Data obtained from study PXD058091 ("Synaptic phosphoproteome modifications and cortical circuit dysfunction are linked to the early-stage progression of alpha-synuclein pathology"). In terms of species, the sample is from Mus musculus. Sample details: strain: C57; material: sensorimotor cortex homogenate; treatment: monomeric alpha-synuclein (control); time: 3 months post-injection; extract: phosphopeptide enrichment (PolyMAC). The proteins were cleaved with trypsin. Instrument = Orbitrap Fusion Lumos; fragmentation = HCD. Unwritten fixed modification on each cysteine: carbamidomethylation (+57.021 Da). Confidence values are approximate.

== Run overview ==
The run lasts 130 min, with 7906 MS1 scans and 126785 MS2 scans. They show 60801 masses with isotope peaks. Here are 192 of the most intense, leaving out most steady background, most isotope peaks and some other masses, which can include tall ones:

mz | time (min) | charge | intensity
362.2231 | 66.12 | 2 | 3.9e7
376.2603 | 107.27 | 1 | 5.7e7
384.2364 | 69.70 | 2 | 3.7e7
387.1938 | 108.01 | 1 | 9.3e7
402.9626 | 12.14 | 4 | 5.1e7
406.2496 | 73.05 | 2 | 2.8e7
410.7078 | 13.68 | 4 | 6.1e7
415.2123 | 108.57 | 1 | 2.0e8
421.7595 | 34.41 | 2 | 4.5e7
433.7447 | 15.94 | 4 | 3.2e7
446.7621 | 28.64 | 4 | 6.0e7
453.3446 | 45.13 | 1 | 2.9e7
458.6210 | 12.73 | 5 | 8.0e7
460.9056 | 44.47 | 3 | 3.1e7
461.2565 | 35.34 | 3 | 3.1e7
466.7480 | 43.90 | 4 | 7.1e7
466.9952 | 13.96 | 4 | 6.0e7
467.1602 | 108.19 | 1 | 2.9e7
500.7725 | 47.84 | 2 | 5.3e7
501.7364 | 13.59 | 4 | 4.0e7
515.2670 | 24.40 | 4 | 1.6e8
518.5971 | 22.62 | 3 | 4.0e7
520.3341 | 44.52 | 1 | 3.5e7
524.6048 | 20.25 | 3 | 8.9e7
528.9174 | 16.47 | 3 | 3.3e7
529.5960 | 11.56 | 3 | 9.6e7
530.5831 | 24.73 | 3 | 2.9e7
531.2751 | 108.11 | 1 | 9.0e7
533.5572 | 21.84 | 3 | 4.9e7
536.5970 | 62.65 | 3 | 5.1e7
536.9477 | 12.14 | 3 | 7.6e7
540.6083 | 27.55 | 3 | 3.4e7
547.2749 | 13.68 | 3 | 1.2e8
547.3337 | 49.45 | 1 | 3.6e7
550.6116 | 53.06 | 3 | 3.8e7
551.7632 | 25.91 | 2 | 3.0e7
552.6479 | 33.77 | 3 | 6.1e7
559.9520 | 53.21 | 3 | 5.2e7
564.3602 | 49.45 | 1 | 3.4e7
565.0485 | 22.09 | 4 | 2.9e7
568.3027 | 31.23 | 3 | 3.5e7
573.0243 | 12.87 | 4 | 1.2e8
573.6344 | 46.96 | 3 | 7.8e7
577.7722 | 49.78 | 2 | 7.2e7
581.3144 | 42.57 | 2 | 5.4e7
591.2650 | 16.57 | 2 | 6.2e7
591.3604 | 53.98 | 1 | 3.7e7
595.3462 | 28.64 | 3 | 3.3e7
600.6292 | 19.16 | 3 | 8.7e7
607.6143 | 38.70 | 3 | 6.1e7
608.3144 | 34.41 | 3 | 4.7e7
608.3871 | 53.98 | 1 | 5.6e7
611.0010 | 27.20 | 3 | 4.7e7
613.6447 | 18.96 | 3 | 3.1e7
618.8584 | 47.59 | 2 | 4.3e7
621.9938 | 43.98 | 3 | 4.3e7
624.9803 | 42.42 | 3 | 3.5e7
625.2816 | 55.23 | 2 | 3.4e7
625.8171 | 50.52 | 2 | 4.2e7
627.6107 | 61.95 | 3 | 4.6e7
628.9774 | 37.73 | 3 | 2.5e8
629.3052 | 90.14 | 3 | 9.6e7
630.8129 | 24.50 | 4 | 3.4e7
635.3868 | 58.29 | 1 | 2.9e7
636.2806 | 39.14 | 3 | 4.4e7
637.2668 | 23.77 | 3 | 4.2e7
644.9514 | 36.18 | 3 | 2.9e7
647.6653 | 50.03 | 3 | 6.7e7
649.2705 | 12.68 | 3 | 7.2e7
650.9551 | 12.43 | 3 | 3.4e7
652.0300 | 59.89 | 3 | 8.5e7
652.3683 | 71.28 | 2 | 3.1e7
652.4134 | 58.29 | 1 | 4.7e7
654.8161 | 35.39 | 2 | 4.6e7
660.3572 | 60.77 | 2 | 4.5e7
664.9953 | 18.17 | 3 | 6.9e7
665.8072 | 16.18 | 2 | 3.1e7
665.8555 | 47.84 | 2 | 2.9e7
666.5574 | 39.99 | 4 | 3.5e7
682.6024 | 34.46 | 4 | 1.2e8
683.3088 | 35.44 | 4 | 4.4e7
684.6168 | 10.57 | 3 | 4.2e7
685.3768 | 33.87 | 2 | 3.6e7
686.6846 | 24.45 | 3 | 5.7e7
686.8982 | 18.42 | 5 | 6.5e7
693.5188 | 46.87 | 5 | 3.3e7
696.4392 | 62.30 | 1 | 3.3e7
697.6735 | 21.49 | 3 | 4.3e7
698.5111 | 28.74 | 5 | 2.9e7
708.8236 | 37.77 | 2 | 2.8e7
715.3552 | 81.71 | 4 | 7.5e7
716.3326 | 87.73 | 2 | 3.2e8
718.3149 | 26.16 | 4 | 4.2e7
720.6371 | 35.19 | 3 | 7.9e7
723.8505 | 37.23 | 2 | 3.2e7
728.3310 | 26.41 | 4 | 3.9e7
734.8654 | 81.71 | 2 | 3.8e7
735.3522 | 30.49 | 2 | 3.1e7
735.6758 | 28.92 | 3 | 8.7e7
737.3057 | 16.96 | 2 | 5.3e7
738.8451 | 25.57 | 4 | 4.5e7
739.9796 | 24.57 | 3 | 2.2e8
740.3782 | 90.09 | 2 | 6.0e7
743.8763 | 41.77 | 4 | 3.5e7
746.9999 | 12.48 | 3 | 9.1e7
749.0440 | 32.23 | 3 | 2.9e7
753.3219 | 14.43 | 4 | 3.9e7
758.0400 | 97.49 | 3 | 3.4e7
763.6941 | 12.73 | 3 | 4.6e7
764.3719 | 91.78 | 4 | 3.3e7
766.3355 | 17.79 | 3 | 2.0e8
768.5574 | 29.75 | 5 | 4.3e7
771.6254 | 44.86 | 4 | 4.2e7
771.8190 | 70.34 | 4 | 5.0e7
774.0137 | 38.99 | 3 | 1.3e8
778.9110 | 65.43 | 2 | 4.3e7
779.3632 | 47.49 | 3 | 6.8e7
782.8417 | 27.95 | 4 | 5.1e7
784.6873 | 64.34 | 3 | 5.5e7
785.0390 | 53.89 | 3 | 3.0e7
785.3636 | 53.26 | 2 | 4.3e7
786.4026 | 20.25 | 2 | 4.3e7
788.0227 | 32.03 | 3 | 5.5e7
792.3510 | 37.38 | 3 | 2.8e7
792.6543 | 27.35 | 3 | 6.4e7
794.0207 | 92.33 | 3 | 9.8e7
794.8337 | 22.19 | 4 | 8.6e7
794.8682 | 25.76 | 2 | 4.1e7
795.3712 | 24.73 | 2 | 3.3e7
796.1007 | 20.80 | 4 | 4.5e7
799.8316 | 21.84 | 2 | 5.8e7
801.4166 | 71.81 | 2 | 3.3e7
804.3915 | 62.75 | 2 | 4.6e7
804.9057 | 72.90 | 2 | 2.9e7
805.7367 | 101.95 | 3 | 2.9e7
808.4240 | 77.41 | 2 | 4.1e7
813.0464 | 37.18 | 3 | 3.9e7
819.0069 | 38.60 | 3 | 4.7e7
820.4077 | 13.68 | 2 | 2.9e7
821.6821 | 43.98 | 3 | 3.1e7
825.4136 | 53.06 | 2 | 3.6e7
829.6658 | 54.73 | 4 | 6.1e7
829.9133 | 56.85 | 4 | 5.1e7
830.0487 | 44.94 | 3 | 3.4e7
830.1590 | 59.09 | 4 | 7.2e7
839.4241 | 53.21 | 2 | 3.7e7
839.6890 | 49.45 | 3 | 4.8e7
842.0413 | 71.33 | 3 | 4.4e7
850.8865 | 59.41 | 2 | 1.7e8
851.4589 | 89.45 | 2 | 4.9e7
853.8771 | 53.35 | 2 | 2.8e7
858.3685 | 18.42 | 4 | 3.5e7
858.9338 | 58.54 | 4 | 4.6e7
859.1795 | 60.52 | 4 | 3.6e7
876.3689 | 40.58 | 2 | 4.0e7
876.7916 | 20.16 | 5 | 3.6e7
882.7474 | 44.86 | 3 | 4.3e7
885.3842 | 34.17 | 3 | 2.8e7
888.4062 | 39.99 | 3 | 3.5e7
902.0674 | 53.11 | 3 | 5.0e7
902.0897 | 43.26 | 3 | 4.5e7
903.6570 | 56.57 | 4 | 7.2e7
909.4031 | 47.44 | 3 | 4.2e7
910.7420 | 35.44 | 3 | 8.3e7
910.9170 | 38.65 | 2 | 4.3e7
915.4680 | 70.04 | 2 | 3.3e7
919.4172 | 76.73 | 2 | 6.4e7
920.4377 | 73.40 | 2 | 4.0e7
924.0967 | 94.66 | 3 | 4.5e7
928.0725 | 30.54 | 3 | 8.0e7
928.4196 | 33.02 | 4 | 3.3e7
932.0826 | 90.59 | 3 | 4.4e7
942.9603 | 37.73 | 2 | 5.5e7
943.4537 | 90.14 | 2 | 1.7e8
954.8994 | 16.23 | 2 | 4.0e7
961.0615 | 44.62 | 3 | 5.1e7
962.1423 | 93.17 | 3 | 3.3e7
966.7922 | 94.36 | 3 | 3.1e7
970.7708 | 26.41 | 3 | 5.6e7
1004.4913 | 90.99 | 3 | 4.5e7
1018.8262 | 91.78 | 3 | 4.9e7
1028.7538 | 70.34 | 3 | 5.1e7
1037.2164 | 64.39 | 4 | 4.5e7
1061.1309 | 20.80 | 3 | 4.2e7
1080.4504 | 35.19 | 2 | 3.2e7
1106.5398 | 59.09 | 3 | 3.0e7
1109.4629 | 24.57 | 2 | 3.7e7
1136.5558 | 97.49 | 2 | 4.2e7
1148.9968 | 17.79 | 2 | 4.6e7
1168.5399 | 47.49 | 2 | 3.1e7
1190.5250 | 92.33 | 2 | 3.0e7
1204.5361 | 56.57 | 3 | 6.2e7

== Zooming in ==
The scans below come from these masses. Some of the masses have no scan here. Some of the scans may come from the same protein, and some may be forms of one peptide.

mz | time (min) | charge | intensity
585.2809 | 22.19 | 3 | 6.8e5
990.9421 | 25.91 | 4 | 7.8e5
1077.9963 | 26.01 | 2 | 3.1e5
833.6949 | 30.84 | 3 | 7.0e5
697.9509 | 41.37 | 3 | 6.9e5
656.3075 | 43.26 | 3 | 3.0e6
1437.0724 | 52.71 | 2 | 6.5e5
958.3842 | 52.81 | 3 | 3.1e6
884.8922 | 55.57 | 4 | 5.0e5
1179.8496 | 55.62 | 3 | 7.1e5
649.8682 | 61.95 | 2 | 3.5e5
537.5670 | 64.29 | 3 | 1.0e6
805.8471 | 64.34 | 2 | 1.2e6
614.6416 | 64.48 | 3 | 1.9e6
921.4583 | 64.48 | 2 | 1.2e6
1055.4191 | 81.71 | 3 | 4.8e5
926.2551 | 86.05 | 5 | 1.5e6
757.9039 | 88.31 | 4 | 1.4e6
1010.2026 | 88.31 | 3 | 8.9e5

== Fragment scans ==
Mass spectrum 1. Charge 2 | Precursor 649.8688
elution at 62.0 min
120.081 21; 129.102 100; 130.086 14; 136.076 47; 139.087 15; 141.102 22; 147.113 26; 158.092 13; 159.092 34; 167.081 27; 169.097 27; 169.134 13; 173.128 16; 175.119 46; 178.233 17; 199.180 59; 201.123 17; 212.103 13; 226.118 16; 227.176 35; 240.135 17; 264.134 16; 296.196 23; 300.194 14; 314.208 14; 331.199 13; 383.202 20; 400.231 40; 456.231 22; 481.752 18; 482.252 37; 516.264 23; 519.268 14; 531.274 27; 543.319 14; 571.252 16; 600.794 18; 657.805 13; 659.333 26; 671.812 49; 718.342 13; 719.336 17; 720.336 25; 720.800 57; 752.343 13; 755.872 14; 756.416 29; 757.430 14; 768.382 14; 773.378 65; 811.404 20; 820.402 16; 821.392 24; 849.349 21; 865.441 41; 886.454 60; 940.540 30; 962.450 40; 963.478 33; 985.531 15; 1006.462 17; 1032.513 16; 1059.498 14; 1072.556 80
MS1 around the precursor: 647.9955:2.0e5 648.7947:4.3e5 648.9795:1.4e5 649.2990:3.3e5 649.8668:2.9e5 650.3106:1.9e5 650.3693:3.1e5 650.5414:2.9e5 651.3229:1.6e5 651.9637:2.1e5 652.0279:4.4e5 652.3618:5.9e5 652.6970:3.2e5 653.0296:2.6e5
Peak annotations:
m/z 1072.56: y9
m/z 773.38: y6
m/z 886.45: y7
m/z 199.18: a2
m/z 175.12: y1
m/z 400.23: y3
m/z 227.18: b2
m/z 531.27: y4
m/z 659.33: y5
m/z 296.20: b3-H2O
m/z 383.20: y3-NH3
m/z 985.53: y8
m/z 300.19: int. LSV
m/z 314.21: b3
m/z 158.09: y1-NH3
Candidate peptides:
* LLSVLNQMPQR [firm, 99%]

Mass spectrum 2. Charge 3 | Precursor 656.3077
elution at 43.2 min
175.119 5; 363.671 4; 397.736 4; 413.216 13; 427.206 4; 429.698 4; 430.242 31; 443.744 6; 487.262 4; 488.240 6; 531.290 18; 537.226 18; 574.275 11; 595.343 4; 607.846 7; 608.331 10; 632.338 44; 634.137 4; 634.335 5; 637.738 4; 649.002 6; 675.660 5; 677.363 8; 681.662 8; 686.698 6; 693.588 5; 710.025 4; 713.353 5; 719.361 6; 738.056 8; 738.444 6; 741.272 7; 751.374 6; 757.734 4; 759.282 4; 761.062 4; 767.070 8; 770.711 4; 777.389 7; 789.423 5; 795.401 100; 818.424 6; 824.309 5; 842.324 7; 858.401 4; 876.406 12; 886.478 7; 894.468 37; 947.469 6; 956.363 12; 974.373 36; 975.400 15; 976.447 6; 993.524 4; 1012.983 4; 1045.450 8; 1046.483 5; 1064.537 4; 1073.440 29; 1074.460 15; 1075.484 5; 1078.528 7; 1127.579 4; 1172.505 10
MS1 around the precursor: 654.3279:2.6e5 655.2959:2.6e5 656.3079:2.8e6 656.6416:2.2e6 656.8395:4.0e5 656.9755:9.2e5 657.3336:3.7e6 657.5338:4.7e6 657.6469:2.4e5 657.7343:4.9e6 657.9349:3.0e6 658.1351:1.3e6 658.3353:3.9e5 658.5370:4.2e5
Peak annotations:
m/z 795.40: y7
m/z 632.34: y6
m/z 894.47: y8
m/z 974.37: b8
m/z 430.24: y4
m/z 1073.44: b9
m/z 537.23: b9 2+
m/z 531.29: y5
m/z 413.22: y4-NH3
m/z 956.36: b8-H2O
m/z 574.28: b5-H3PO4
m/z 1172.51: b10
m/z 1045.45: a9
m/z 842.32: b7-H2O
m/z 777.39: y7-H2O
m/z 741.27: b6-H2O
m/z 488.24: b9-H3PO4 2+
m/z 175.12: y1
m/z 713.35: y13-NH3 2+
m/z 427.21: b4-H3PO4
m/z 759.28: b6
Candidate peptides:
* NRSS(ph)FSTNVVYTTPGTR [tentative, 55%]
* NRS(ph)SFSTNVVYTTPGTR [tentative, 40%]
The peaks do not settle the modification site.

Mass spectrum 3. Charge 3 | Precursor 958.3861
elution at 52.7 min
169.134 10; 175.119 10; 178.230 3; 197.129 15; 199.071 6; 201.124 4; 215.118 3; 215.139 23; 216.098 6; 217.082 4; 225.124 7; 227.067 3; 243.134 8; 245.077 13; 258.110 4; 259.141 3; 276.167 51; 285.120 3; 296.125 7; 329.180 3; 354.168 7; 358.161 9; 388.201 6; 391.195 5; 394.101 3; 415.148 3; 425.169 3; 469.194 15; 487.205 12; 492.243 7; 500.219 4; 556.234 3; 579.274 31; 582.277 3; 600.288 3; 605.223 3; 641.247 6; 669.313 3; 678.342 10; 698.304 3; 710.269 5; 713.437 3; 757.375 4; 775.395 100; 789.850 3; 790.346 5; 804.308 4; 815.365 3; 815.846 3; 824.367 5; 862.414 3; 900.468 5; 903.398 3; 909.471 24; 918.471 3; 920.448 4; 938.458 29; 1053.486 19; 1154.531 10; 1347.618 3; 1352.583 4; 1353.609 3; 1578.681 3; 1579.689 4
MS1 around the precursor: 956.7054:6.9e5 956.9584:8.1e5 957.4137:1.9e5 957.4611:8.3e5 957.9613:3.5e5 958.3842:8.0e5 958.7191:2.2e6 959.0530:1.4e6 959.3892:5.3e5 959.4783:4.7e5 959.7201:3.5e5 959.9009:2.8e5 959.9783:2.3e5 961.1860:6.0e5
Peak annotations:
m/z 775.40: y7
m/z 276.17: y2
m/z 579.27: y5
m/z 938.46: y8
m/z 215.14: a2
m/z 1053.49: y9
m/z 197.13: int. PV
m/z 469.19: b4-H2O
m/z 245.08: int. ED
m/z 487.21: b4
m/z 1154.53: y10
m/z 678.34: y6
m/z 169.13: int. PV-CO
m/z 175.12: y1
m/z 358.16: int. IED
m/z 243.13: b2
m/z 492.24: y4
m/z 225.12: b2-H2O
m/z 354.17: b3-H2O
m/z 216.10: int. SQ
m/z 388.20: y7 2+
m/z 199.07: int. TD-H2O
m/z 790.35: y14-H3PO4 2+ isotope
m/z 391.20: y3
m/z 201.12: int. LS
m/z 217.08: int. TD
m/z 1579.69: y14-H3PO4 isotope
m/z 920.45: y8-H2O
m/z 259.14: y2-NH3
m/z 227.07: int. ED-H2O
m/z 1578.68: y14-H3PO4
m/z 600.29: b5
m/z 789.85: y14-H3PO4 2+
m/z 394.10: int. S(ph)PE
m/z 669.31: b6-H2O
m/z 582.28: b5-H2O
m/z 329.18: int. LSQ
Candidate peptides:
* EIEDLSQSQS(ph)PES(ph)ETDYPVSTDTR [fair, 65%]
* EIEDLSQS(ph)QSPES(ph)ETDYPVSTDTR [speculative, 20%]
* EIEDLS(ph)QSQSPES(ph)ETDYPVSTDTR [speculative, 5%]
The peaks do not settle the modification site.

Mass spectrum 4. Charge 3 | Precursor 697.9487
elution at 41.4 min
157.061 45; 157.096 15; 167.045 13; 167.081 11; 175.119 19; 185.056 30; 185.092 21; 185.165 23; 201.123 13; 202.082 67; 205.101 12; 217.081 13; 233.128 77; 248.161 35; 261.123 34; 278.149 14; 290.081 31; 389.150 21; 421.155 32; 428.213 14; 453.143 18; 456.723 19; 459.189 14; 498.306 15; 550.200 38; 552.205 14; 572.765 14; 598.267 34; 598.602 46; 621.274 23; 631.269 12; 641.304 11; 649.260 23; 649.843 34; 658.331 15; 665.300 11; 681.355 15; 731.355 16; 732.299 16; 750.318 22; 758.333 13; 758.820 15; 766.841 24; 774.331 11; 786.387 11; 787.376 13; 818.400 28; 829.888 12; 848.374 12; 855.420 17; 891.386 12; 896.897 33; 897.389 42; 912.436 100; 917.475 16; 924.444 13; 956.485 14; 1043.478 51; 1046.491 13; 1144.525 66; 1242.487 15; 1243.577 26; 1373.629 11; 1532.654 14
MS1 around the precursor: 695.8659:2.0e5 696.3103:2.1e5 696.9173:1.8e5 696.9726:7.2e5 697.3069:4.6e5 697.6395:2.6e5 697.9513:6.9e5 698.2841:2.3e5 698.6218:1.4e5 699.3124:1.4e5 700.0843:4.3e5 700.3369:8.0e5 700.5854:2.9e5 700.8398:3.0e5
Peak annotations:
m/z 912.44: y8-H3PO4
m/z 202.08: b2
m/z 1144.53: y10-H3PO4
m/z 1043.48: y9-H3PO4
m/z 248.16: y2
m/z 896.90: y15-H3PO4 2+
m/z 421.16: int. PYC
m/z 185.06: b2-NH3
m/z 1243.58: y11-H3PO4
m/z 766.84: y13-H3PO4 2+
m/z 649.26: int. PYCEV
m/z 389.15: int. CEV
m/z 456.72: y8-H3PO4 2+
m/z 453.14: int. YCE
m/z 855.42: y7-H3PO4
m/z 1242.49: y10
m/z 658.33: y5
m/z 498.31: y4
m/z 1532.65: y13-H3PO4
m/z 572.77: y10-H3PO4 2+
m/z 428.21: y7-H3PO4 2+
m/z 848.37: y14-H3PO4 2+
m/z 786.39: y6
m/z 665.30: parent-H3PO4 3+
m/z 641.30: y5-NH3
Candidate peptides:
* SNPYCEVTMGS(ph)QCHITK [firm, 99%]

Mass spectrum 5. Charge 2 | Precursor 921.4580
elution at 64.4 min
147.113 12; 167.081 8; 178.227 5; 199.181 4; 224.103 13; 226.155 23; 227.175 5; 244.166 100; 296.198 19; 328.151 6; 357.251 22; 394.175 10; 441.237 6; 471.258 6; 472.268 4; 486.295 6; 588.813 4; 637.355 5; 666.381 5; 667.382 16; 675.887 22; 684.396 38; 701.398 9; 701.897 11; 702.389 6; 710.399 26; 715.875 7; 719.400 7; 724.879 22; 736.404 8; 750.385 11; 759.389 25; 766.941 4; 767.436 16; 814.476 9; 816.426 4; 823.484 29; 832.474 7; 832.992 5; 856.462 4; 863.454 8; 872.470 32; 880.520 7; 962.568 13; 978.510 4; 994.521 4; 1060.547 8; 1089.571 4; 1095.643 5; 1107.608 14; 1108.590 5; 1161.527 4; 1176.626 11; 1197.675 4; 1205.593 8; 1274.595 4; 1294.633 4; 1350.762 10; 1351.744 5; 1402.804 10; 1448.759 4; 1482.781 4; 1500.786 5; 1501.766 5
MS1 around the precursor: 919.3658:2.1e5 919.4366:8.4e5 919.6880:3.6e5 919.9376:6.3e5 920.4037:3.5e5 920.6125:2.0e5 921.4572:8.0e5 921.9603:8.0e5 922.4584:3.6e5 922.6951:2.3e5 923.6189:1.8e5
Peak annotations:
m/z 244.17: y2
m/z 684.40: y6
m/z 872.47: parent-H3PO4 2+
m/z 759.39: y14-H3PO4 2+
m/z 226.16: y2-H2O
m/z 675.89: y13-H3PO4 2+
m/z 357.25: y3
m/z 724.88: y13 2+
m/z 296.20: b3-H3PO4
m/z 767.44: y7-H3PO4
m/z 147.11: y1
m/z 394.18: b3
m/z 1350.76: y13-H3PO4
m/z 1060.55: b10-H3PO4
m/z 880.52: y8-H3PO4
m/z 715.88: y13-H2O 2+
m/z 441.24: int. PTEL
m/z 328.15: int. PTE
m/z 471.26: int. PGTSK
m/z 486.30: y4
m/z 1500.79: b14-H3PO4
m/z 666.38: y6-H2O
m/z 1095.64: y10-H3PO4
m/z 227.18: b2
m/z 1448.76: y13
m/z 1089.57: y9-NH3
m/z 199.18: a2
Candidate peptides:
* LLS(ph)PGTSKIT(ph)PTELPK [firm, 99%]

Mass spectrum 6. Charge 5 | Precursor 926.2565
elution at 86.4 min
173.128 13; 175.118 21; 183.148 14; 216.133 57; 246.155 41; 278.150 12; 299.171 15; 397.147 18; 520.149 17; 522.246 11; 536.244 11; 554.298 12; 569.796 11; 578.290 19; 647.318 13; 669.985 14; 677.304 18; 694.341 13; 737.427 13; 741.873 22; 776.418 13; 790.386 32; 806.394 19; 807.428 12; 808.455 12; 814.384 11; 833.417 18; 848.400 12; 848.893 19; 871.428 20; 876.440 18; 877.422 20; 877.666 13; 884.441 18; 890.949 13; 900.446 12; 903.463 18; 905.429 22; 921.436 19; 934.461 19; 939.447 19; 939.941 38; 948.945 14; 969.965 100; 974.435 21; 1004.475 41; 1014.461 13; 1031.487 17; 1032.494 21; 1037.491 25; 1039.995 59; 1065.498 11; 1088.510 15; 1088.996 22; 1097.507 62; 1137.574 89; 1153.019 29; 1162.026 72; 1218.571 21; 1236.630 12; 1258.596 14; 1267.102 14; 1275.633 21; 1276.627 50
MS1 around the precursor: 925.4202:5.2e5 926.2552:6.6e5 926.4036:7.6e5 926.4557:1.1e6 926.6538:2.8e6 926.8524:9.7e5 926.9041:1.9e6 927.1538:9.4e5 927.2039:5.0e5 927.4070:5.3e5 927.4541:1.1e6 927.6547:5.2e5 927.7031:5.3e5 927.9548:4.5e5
Peak annotations: nothing assigned
Candidate peptides: none found

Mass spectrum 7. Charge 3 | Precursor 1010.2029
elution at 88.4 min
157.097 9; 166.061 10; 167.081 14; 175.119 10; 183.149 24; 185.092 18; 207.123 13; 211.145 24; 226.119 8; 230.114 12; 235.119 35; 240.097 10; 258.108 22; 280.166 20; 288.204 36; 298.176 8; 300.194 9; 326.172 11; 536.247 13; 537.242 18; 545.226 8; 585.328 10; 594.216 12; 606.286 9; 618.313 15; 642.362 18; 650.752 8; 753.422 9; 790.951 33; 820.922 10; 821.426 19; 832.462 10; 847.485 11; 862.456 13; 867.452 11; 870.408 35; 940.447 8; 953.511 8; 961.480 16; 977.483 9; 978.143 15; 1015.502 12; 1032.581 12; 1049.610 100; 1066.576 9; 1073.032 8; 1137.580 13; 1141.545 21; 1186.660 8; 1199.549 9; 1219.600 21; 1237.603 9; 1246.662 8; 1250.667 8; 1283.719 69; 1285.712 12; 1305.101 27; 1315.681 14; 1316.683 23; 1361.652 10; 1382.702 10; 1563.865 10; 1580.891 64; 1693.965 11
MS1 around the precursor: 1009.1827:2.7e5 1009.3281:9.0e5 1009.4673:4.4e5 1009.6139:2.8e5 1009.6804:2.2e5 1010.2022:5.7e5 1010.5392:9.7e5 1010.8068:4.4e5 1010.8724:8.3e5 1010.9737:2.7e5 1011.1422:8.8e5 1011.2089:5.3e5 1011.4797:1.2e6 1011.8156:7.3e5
Peak annotations:
m/z 1049.61: y10
m/z 1283.72: y12
m/z 1580.89: y15
m/z 790.95: y15 2+
m/z 258.11: b2
m/z 280.17: int. IPS-H2O
m/z 642.36: y12 2+
m/z 1032.58: y10-NH3
m/z 230.11: a2
m/z 1693.97: y16
m/z 847.49: y16 2+
m/z 585.33: y11-NH3 2+
m/z 1563.87: y15-NH3
m/z 240.10: b2-H2O
m/z 298.18: int. IPS
m/z 1186.66: y11
m/z 940.45: b9-H3PO4
Candidate peptides:
* QEINS(ph)PTSTVVVIPSIPHPSLNHGLLAK [good, 85%]
* something else [speculative, 15%]

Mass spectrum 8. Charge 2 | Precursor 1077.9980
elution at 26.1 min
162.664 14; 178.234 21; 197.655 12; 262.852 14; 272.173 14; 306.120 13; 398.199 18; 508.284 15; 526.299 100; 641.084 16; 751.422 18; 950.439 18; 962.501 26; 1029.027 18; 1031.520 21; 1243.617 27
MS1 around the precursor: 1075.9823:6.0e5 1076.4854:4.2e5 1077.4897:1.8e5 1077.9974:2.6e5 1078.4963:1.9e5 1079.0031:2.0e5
Peak annotations:
m/z 526.30: y5
m/z 1243.62: y13-H3PO4
m/z 962.50: y10
m/z 1031.52: y11-H3PO4
m/z 751.42: y7
Candidate peptides:
* SLAASGAQQPDS(ph)PGGPQPPGQK [tentative, 60%]
* something else [tentative, 40%]

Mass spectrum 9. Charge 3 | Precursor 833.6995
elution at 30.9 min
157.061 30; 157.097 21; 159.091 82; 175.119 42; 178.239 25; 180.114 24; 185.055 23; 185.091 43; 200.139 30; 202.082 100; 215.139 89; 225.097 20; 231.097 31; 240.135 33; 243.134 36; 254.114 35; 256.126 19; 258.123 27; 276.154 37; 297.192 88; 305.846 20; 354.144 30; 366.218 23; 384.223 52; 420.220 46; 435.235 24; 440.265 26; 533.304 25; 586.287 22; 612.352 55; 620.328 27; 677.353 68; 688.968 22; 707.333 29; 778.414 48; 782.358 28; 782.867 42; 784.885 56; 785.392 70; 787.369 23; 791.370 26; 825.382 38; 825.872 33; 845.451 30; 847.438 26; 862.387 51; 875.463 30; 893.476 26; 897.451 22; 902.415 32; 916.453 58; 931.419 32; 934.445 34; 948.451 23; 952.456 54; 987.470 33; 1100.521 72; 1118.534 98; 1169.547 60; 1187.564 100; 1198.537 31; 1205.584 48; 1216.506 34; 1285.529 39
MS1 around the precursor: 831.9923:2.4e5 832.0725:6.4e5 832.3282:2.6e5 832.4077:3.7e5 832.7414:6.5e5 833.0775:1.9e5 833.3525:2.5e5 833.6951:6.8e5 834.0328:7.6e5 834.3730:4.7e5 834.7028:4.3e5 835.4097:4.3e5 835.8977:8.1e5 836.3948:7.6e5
Peak annotations:
m/z 202.08: b2
m/z 1118.53: y12-H3PO4
m/z 297.19: int. PAK
m/z 1100.52: y22-H3PO4 2+
m/z 677.35: y7
m/z 384.22: int. SPAK
m/z 778.41: y8
m/z 420.22: y4
m/z 175.12: y1
m/z 1285.53: y13-H3PO4
m/z 934.45: y10-H3PO4
m/z 1216.51: y12
m/z 931.42: y18-H2O 2+
m/z 707.33: y14-H3PO4 2+
m/z 620.33: y6
m/z 791.37: y16-H3PO4 2+
m/z 847.44: y9-H3PO4
m/z 533.30: y5
m/z 185.06: b2-NH3
Candidate peptides:
* SNSTETLSPAKS(ph)PSSS(ph)TGSIASSR [speculative, 35%]
* SNSTETLSPAKS(ph)PS(ph)SSTGSIASSR [speculative, 15%]
* SNSTETLSPAKS(ph)PSS(ph)STGSIASSR [speculative, 10%]
* SNSTETLS(ph)PAKSPSSS(ph)TGSIASSR [speculative, 5%]
* something else [speculative, 35%]
The peaks do not settle the modification site.

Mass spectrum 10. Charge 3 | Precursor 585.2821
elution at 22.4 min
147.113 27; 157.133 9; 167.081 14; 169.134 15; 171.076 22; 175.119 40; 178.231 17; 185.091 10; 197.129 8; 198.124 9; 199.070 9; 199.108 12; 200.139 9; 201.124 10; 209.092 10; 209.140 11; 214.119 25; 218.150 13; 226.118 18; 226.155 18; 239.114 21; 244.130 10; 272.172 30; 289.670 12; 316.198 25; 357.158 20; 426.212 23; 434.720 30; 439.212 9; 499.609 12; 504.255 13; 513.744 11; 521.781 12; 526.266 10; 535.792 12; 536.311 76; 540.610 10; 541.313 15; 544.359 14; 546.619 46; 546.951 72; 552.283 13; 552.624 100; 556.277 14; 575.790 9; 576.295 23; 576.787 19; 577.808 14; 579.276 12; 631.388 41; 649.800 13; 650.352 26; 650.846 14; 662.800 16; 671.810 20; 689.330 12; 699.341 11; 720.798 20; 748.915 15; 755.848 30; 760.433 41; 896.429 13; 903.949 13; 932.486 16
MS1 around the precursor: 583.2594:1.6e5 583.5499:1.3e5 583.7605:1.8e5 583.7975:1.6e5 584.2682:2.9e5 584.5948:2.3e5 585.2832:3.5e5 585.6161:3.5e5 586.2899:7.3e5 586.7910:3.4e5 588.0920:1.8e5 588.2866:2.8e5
Peak annotations:
m/z 552.62: parent-H3PO4 3+
m/z 631.39: y5
m/z 760.43: y6
m/z 175.12: y1
m/z 650.35: y11-H3PO4 2+
m/z 316.20: y5 2+
m/z 357.16: b3
m/z 544.36: y4
m/z 896.43: b8-H3PO4
m/z 579.28: parent-H2O 3+
m/z 699.34: y11 2+
m/z 200.14: y3-NH3 2+
Candidate peptides:
* CPVKQDS(ph)VESQLKR [good, 90%]

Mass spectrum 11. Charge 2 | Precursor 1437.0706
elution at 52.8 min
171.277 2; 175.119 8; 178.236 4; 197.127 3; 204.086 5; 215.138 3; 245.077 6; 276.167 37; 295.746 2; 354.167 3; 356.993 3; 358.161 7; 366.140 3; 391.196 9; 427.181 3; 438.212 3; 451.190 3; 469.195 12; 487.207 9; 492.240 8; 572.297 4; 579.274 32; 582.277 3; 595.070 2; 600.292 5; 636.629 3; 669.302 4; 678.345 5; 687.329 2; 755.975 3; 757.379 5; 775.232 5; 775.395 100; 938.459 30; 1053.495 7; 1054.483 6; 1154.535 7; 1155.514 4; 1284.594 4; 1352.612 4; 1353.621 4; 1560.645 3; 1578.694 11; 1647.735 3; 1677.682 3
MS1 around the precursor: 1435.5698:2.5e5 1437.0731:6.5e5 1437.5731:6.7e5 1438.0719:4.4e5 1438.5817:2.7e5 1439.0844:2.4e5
Peak annotations:
m/z 775.40: y7
m/z 276.17: y2
m/z 579.27: y5
m/z 938.46: y8
m/z 469.20: b4-H2O
m/z 1578.69: y14-H3PO4
m/z 487.21: b4
m/z 391.20: y3
m/z 175.12: y1
m/z 492.24: y4
m/z 1154.54: y10
m/z 1053.50: y9
m/z 358.16: int. IED
m/z 245.08: int. ED
m/z 678.35: y6
m/z 757.38: y7-H2O
m/z 600.29: b5
m/z 572.30: a5
m/z 669.30: b6-H2O
m/z 1353.62: y12-H3PO4 isotope
m/z 1352.61: y12-H3PO4
m/z 215.14: a2
m/z 582.28: b5-H2O
m/z 354.17: b3-H2O
m/z 197.13: int. PV
m/z 687.33: b6
Candidate peptides:
* EIEDLSQSQS(ph)PES(ph)ETDYPVSTDTR [fair, 65%]
* EIEDLSQS(ph)QSPES(ph)ETDYPVSTDTR [speculative, 25%]
The peaks do not settle the modification site.

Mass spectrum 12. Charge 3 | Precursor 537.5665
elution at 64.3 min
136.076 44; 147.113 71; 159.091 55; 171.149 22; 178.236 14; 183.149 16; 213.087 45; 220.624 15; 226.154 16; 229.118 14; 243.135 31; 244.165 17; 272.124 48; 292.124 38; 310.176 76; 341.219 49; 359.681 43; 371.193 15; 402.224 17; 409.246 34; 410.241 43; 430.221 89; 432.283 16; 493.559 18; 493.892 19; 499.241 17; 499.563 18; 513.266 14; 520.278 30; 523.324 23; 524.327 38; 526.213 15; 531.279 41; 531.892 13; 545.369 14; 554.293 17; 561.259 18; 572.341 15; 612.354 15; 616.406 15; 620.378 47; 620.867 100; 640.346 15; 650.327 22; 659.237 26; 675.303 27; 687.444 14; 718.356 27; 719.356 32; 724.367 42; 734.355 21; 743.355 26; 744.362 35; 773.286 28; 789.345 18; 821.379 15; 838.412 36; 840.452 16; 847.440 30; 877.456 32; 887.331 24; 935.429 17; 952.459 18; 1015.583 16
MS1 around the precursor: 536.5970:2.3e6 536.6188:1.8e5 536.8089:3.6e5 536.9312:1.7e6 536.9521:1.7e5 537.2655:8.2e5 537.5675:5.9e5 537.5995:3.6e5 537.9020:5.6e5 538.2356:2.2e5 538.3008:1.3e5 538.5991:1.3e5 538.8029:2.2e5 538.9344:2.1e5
Peak annotations:
m/z 430.22: b4-H3PO4
m/z 310.18: y2
m/z 147.11: y1
m/z 159.09: Imm-W
m/z 136.08: Imm-Y
m/z 724.37: y5
m/z 838.41: y6
m/z 409.25: y3
m/z 520.28: y4-H2O
m/z 773.29: b6
m/z 675.30: b6-H3PO4
m/z 659.24: b5
m/z 887.33: b7
m/z 561.26: b5-H3PO4
m/z 952.46: y7
m/z 789.35: b7-H3PO4
m/z 935.43: y7-NH3
m/z 821.38: y6-NH3
m/z 531.89: parent-NH3 3+
Candidate peptides:
* GRS(ph)FMNNWEVYK [firm, 99%]

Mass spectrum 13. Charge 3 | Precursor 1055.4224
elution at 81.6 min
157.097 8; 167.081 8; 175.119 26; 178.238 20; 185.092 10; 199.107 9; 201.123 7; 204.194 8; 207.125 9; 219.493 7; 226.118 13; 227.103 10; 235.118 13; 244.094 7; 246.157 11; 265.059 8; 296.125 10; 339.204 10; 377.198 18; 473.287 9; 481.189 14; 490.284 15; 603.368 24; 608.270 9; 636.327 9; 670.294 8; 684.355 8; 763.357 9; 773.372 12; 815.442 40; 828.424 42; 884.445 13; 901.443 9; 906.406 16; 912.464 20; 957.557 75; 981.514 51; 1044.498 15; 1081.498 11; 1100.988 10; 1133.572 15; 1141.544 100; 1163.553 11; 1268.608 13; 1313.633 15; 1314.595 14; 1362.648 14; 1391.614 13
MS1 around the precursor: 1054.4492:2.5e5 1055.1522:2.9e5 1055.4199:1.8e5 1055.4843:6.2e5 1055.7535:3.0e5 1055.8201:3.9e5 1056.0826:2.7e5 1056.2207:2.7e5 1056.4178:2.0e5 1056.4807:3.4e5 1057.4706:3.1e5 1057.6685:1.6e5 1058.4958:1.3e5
Peak annotations:
m/z 981.51: y9-H3PO4
m/z 815.44: y7
m/z 175.12: y1
m/z 603.37: y5
m/z 377.20: y3
m/z 906.41: b9
m/z 490.28: y4
m/z 481.19: b4
m/z 1391.61: b14-H3PO4
m/z 246.16: y2
m/z 339.20: int. PLAG
Candidate peptides:
* DMPHPLAGSS(ph)SEEAVGGDST(ph)PS(ph)PDLLMAR [speculative, 20%]
* DMPHPLAGSSS(ph)EEAVGGDST(ph)PS(ph)PDLLMAR [speculative, 20%]
* DMPHPLAGSS(ph)SEEAVGGDS(ph)TPS(ph)PDLLMAR [speculative, 10%]
* DMPHPLAGSSS(ph)EEAVGGDS(ph)TPS(ph)PDLLMAR [speculative, 10%]
* something else [tentative, 40%]
The peaks do not settle the modification site.

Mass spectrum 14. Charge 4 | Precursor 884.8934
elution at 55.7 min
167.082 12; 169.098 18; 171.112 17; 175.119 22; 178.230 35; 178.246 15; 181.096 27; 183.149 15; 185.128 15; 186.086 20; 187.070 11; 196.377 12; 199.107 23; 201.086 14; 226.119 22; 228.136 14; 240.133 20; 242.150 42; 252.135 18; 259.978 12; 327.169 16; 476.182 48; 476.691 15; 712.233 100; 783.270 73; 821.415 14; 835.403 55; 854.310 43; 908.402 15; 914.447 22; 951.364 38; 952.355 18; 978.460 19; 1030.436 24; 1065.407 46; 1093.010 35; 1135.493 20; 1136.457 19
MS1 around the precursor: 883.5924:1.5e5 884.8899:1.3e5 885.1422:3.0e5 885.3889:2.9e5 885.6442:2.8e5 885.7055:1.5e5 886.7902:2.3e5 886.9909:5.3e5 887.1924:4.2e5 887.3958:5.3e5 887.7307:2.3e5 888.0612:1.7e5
Peak annotations:
m/z 712.23: y5
m/z 783.27: y6
m/z 476.18: y8 2+
m/z 1065.41: y10
m/z 854.31: y7
m/z 242.15: b2
m/z 951.36: y8
m/z 1093.01: b21-H2O 2+
m/z 181.10: int. PT-H2O
m/z 199.11: int. PT
m/z 226.12: int. GPA
m/z 175.12: y1
m/z 240.13: int. PAA
m/z 186.09: int. GQ
m/z 169.10: int. PA
m/z 171.11: int. LG
m/z 327.17: int. PTAG
m/z 187.07: int. EG
Candidate peptides:
* LQLGTSQEGQGQTGSHGELLT(ph)PTAGGPAAGCCCR [speculative, 30%]
* LQLGTS(ph)QEGQGQTGSHGELLTPTAGGPAAGCCCR [speculative, 20%]
* LQLGTSQEGQGQTGS(ph)HGELLTPTAGGPAAGCCCR [speculative, 15%]
* LQLGTSQEGQGQT(ph)GSHGELLTPTAGGPAAGCCCR [speculative, 10%]
* something else [speculative, 25%]
The peaks do not settle the modification site.

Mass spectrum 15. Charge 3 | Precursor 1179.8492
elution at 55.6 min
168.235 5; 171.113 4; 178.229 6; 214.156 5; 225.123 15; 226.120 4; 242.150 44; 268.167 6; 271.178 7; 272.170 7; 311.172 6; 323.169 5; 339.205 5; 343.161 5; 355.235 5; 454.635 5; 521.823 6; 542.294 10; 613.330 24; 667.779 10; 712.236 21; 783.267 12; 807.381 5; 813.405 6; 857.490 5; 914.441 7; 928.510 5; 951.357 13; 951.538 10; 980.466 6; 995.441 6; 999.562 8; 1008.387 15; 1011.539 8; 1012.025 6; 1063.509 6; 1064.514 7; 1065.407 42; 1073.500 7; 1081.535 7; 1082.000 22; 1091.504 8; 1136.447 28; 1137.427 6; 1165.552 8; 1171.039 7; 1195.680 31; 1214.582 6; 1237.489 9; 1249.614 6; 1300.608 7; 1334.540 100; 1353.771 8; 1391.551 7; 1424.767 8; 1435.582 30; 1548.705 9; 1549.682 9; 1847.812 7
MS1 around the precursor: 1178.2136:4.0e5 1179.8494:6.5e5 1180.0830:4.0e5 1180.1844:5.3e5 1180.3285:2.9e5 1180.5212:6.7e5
Peak annotations:
m/z 1334.54: y13
m/z 242.15: b2
m/z 1065.41: y10
m/z 1435.58: y14
m/z 1136.45: y11
m/z 712.24: y5
m/z 1008.39: y9
m/z 225.12: b2-NH3
m/z 951.36: y8
m/z 783.27: y6
m/z 667.78: y13 2+
m/z 1237.49: y12
m/z 1081.54: b11-H3PO4
m/z 1847.81: y18
m/z 214.16: a2
m/z 355.24: b3
m/z 171.11: int. LG
m/z 226.12: int. GPA
Candidate peptides:
* LQLGTS(ph)QEGQGQTGSHGELLTPTAGGPAAGCCCR at M+1 [tentative, 40%]
* LQLGT(ph)SQEGQGQTGSHGELLTPTAGGPAAGCCCR at M+1 [speculative, 20%]
* LQLGTSQEGQGQTGS(ph)HGELLTPTAGGPAAGCCCR at M+1 [speculative, 15%]
* LQLGTSQEGQGQT(ph)GSHGELLTPTAGGPAAGCCCR at M+1 [speculative, 10%]
* something else [speculative, 15%]
The peaks do not settle the modification site.

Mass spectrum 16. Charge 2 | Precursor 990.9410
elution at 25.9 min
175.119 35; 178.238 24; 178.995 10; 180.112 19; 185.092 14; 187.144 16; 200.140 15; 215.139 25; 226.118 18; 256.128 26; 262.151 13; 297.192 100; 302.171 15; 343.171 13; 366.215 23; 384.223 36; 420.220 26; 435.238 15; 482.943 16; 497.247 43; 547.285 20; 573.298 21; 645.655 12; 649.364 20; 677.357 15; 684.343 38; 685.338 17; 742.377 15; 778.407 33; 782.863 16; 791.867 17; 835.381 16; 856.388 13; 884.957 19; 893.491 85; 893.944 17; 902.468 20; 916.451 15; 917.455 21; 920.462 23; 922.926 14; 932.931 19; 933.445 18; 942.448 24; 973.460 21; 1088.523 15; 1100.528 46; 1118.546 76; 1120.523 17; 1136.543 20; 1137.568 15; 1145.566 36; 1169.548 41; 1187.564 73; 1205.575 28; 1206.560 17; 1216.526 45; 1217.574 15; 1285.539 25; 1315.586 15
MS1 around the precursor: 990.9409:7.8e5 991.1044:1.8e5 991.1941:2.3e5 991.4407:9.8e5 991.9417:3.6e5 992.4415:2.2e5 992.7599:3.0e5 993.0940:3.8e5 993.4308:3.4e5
Peak annotations:
m/z 297.19: int. PAK
m/z 1118.55: y12-H3PO4
m/z 1216.53: y12
m/z 384.22: int. SPAK
m/z 175.12: y1
m/z 778.41: y8
m/z 420.22: y4
m/z 256.13: int. SPA
m/z 1285.54: y13-H3PO4
m/z 215.14: b2
m/z 187.14: a2
m/z 302.17: b3
m/z 677.36: y7
m/z 262.15: y2
Candidate peptides:
* TLSPAKS(ph)PSSS(ph)TGSIASSR [tentative, 50%]
* TLSPAKS(ph)PSS(ph)STGSIASSR [speculative, 25%]
* TLSPAKS(ph)PS(ph)SSTGSIASSR [speculative, 15%]
The peaks do not settle the modification site.

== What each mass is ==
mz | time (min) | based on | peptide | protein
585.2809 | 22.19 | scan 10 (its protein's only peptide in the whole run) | CPVKQDS(ph)VESQLKR | Eeig2 (rests on one peptide)
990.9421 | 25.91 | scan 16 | TLSPAKS(ph)PSSS(ph)TGSIASSR (site uncertain) | Adam22
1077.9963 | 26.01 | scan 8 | SLAASGAQQPDS(ph)PGGPQPPGQK (uncertain) | Habp4, if the peptide is right
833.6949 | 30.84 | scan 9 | SNSTETLSPAKS(ph)PSSS(ph)TGSIASSR (only a guess) | Adam22, if the peptide is right
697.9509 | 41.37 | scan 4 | SNPYCEVTMGS(ph)QCHITK | Itsn1
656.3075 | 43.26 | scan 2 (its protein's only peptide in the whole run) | NRSS(ph)FSTNVVYTTPGTR (site uncertain) | Adcy1 (rests on one peptide)
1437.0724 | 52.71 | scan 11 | EIEDLSQSQS(ph)PES(ph)ETDYPVSTDTR (site uncertain) | Nbea
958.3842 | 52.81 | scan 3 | EIEDLSQSQS(ph)PES(ph)ETDYPVSTDTR (site uncertain) | Nbea
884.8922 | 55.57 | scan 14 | LQLGTSQEGQGQTGSHGELLT(ph)PTAGGPAAGCCCR (only a guess) | Camk1, if the peptide is right
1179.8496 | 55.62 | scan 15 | LQLGTS(ph)QEGQGQTGSHGELLTPTAGGPAAGCCCR at M+1 (only a guess) | Camk1, if the peptide is right
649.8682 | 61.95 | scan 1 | LLSVLNQMPQR | Nbea
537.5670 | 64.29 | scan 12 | GRS(ph)FMNNWEVYK | Pfkm
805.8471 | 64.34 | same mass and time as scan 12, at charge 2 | GRS(ph)FMNNWEVYK | Pfkm
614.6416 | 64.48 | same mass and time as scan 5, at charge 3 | LLS(ph)PGTSKIT(ph)PTELPK | Itsn1
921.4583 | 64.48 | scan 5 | LLS(ph)PGTSKIT(ph)PTELPK | Itsn1
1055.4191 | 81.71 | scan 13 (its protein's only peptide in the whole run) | DMPHPLAGSS(ph)SEEAVGGDST(ph)PS(ph)PDLLMAR (only a guess) | Snx30, if the peptide is right (rests on one peptide)
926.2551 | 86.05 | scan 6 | unlabelled | -
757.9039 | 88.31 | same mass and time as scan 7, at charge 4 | QEINS(ph)PTSTVVVIPSIPHPSLNHGLLAK | Nbea
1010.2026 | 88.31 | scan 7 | QEINS(ph)PTSTVVVIPSIPHPSLNHGLLAK | Nbea

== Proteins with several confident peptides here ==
- Scans 1, 3, 7 and 11: 3 peptides of Neurobeachin (Nbea, Q9EPN1). These scans cover residues 206-216, 992-1015 and 1592-1619 of its 2936 residues.
- Scans 4 and 5: 2 peptides of Intersectin-1 (Itsn1, Q9Z0R4). These scans cover residues 1128-1143 and 1610-1626 of its 1714 residues.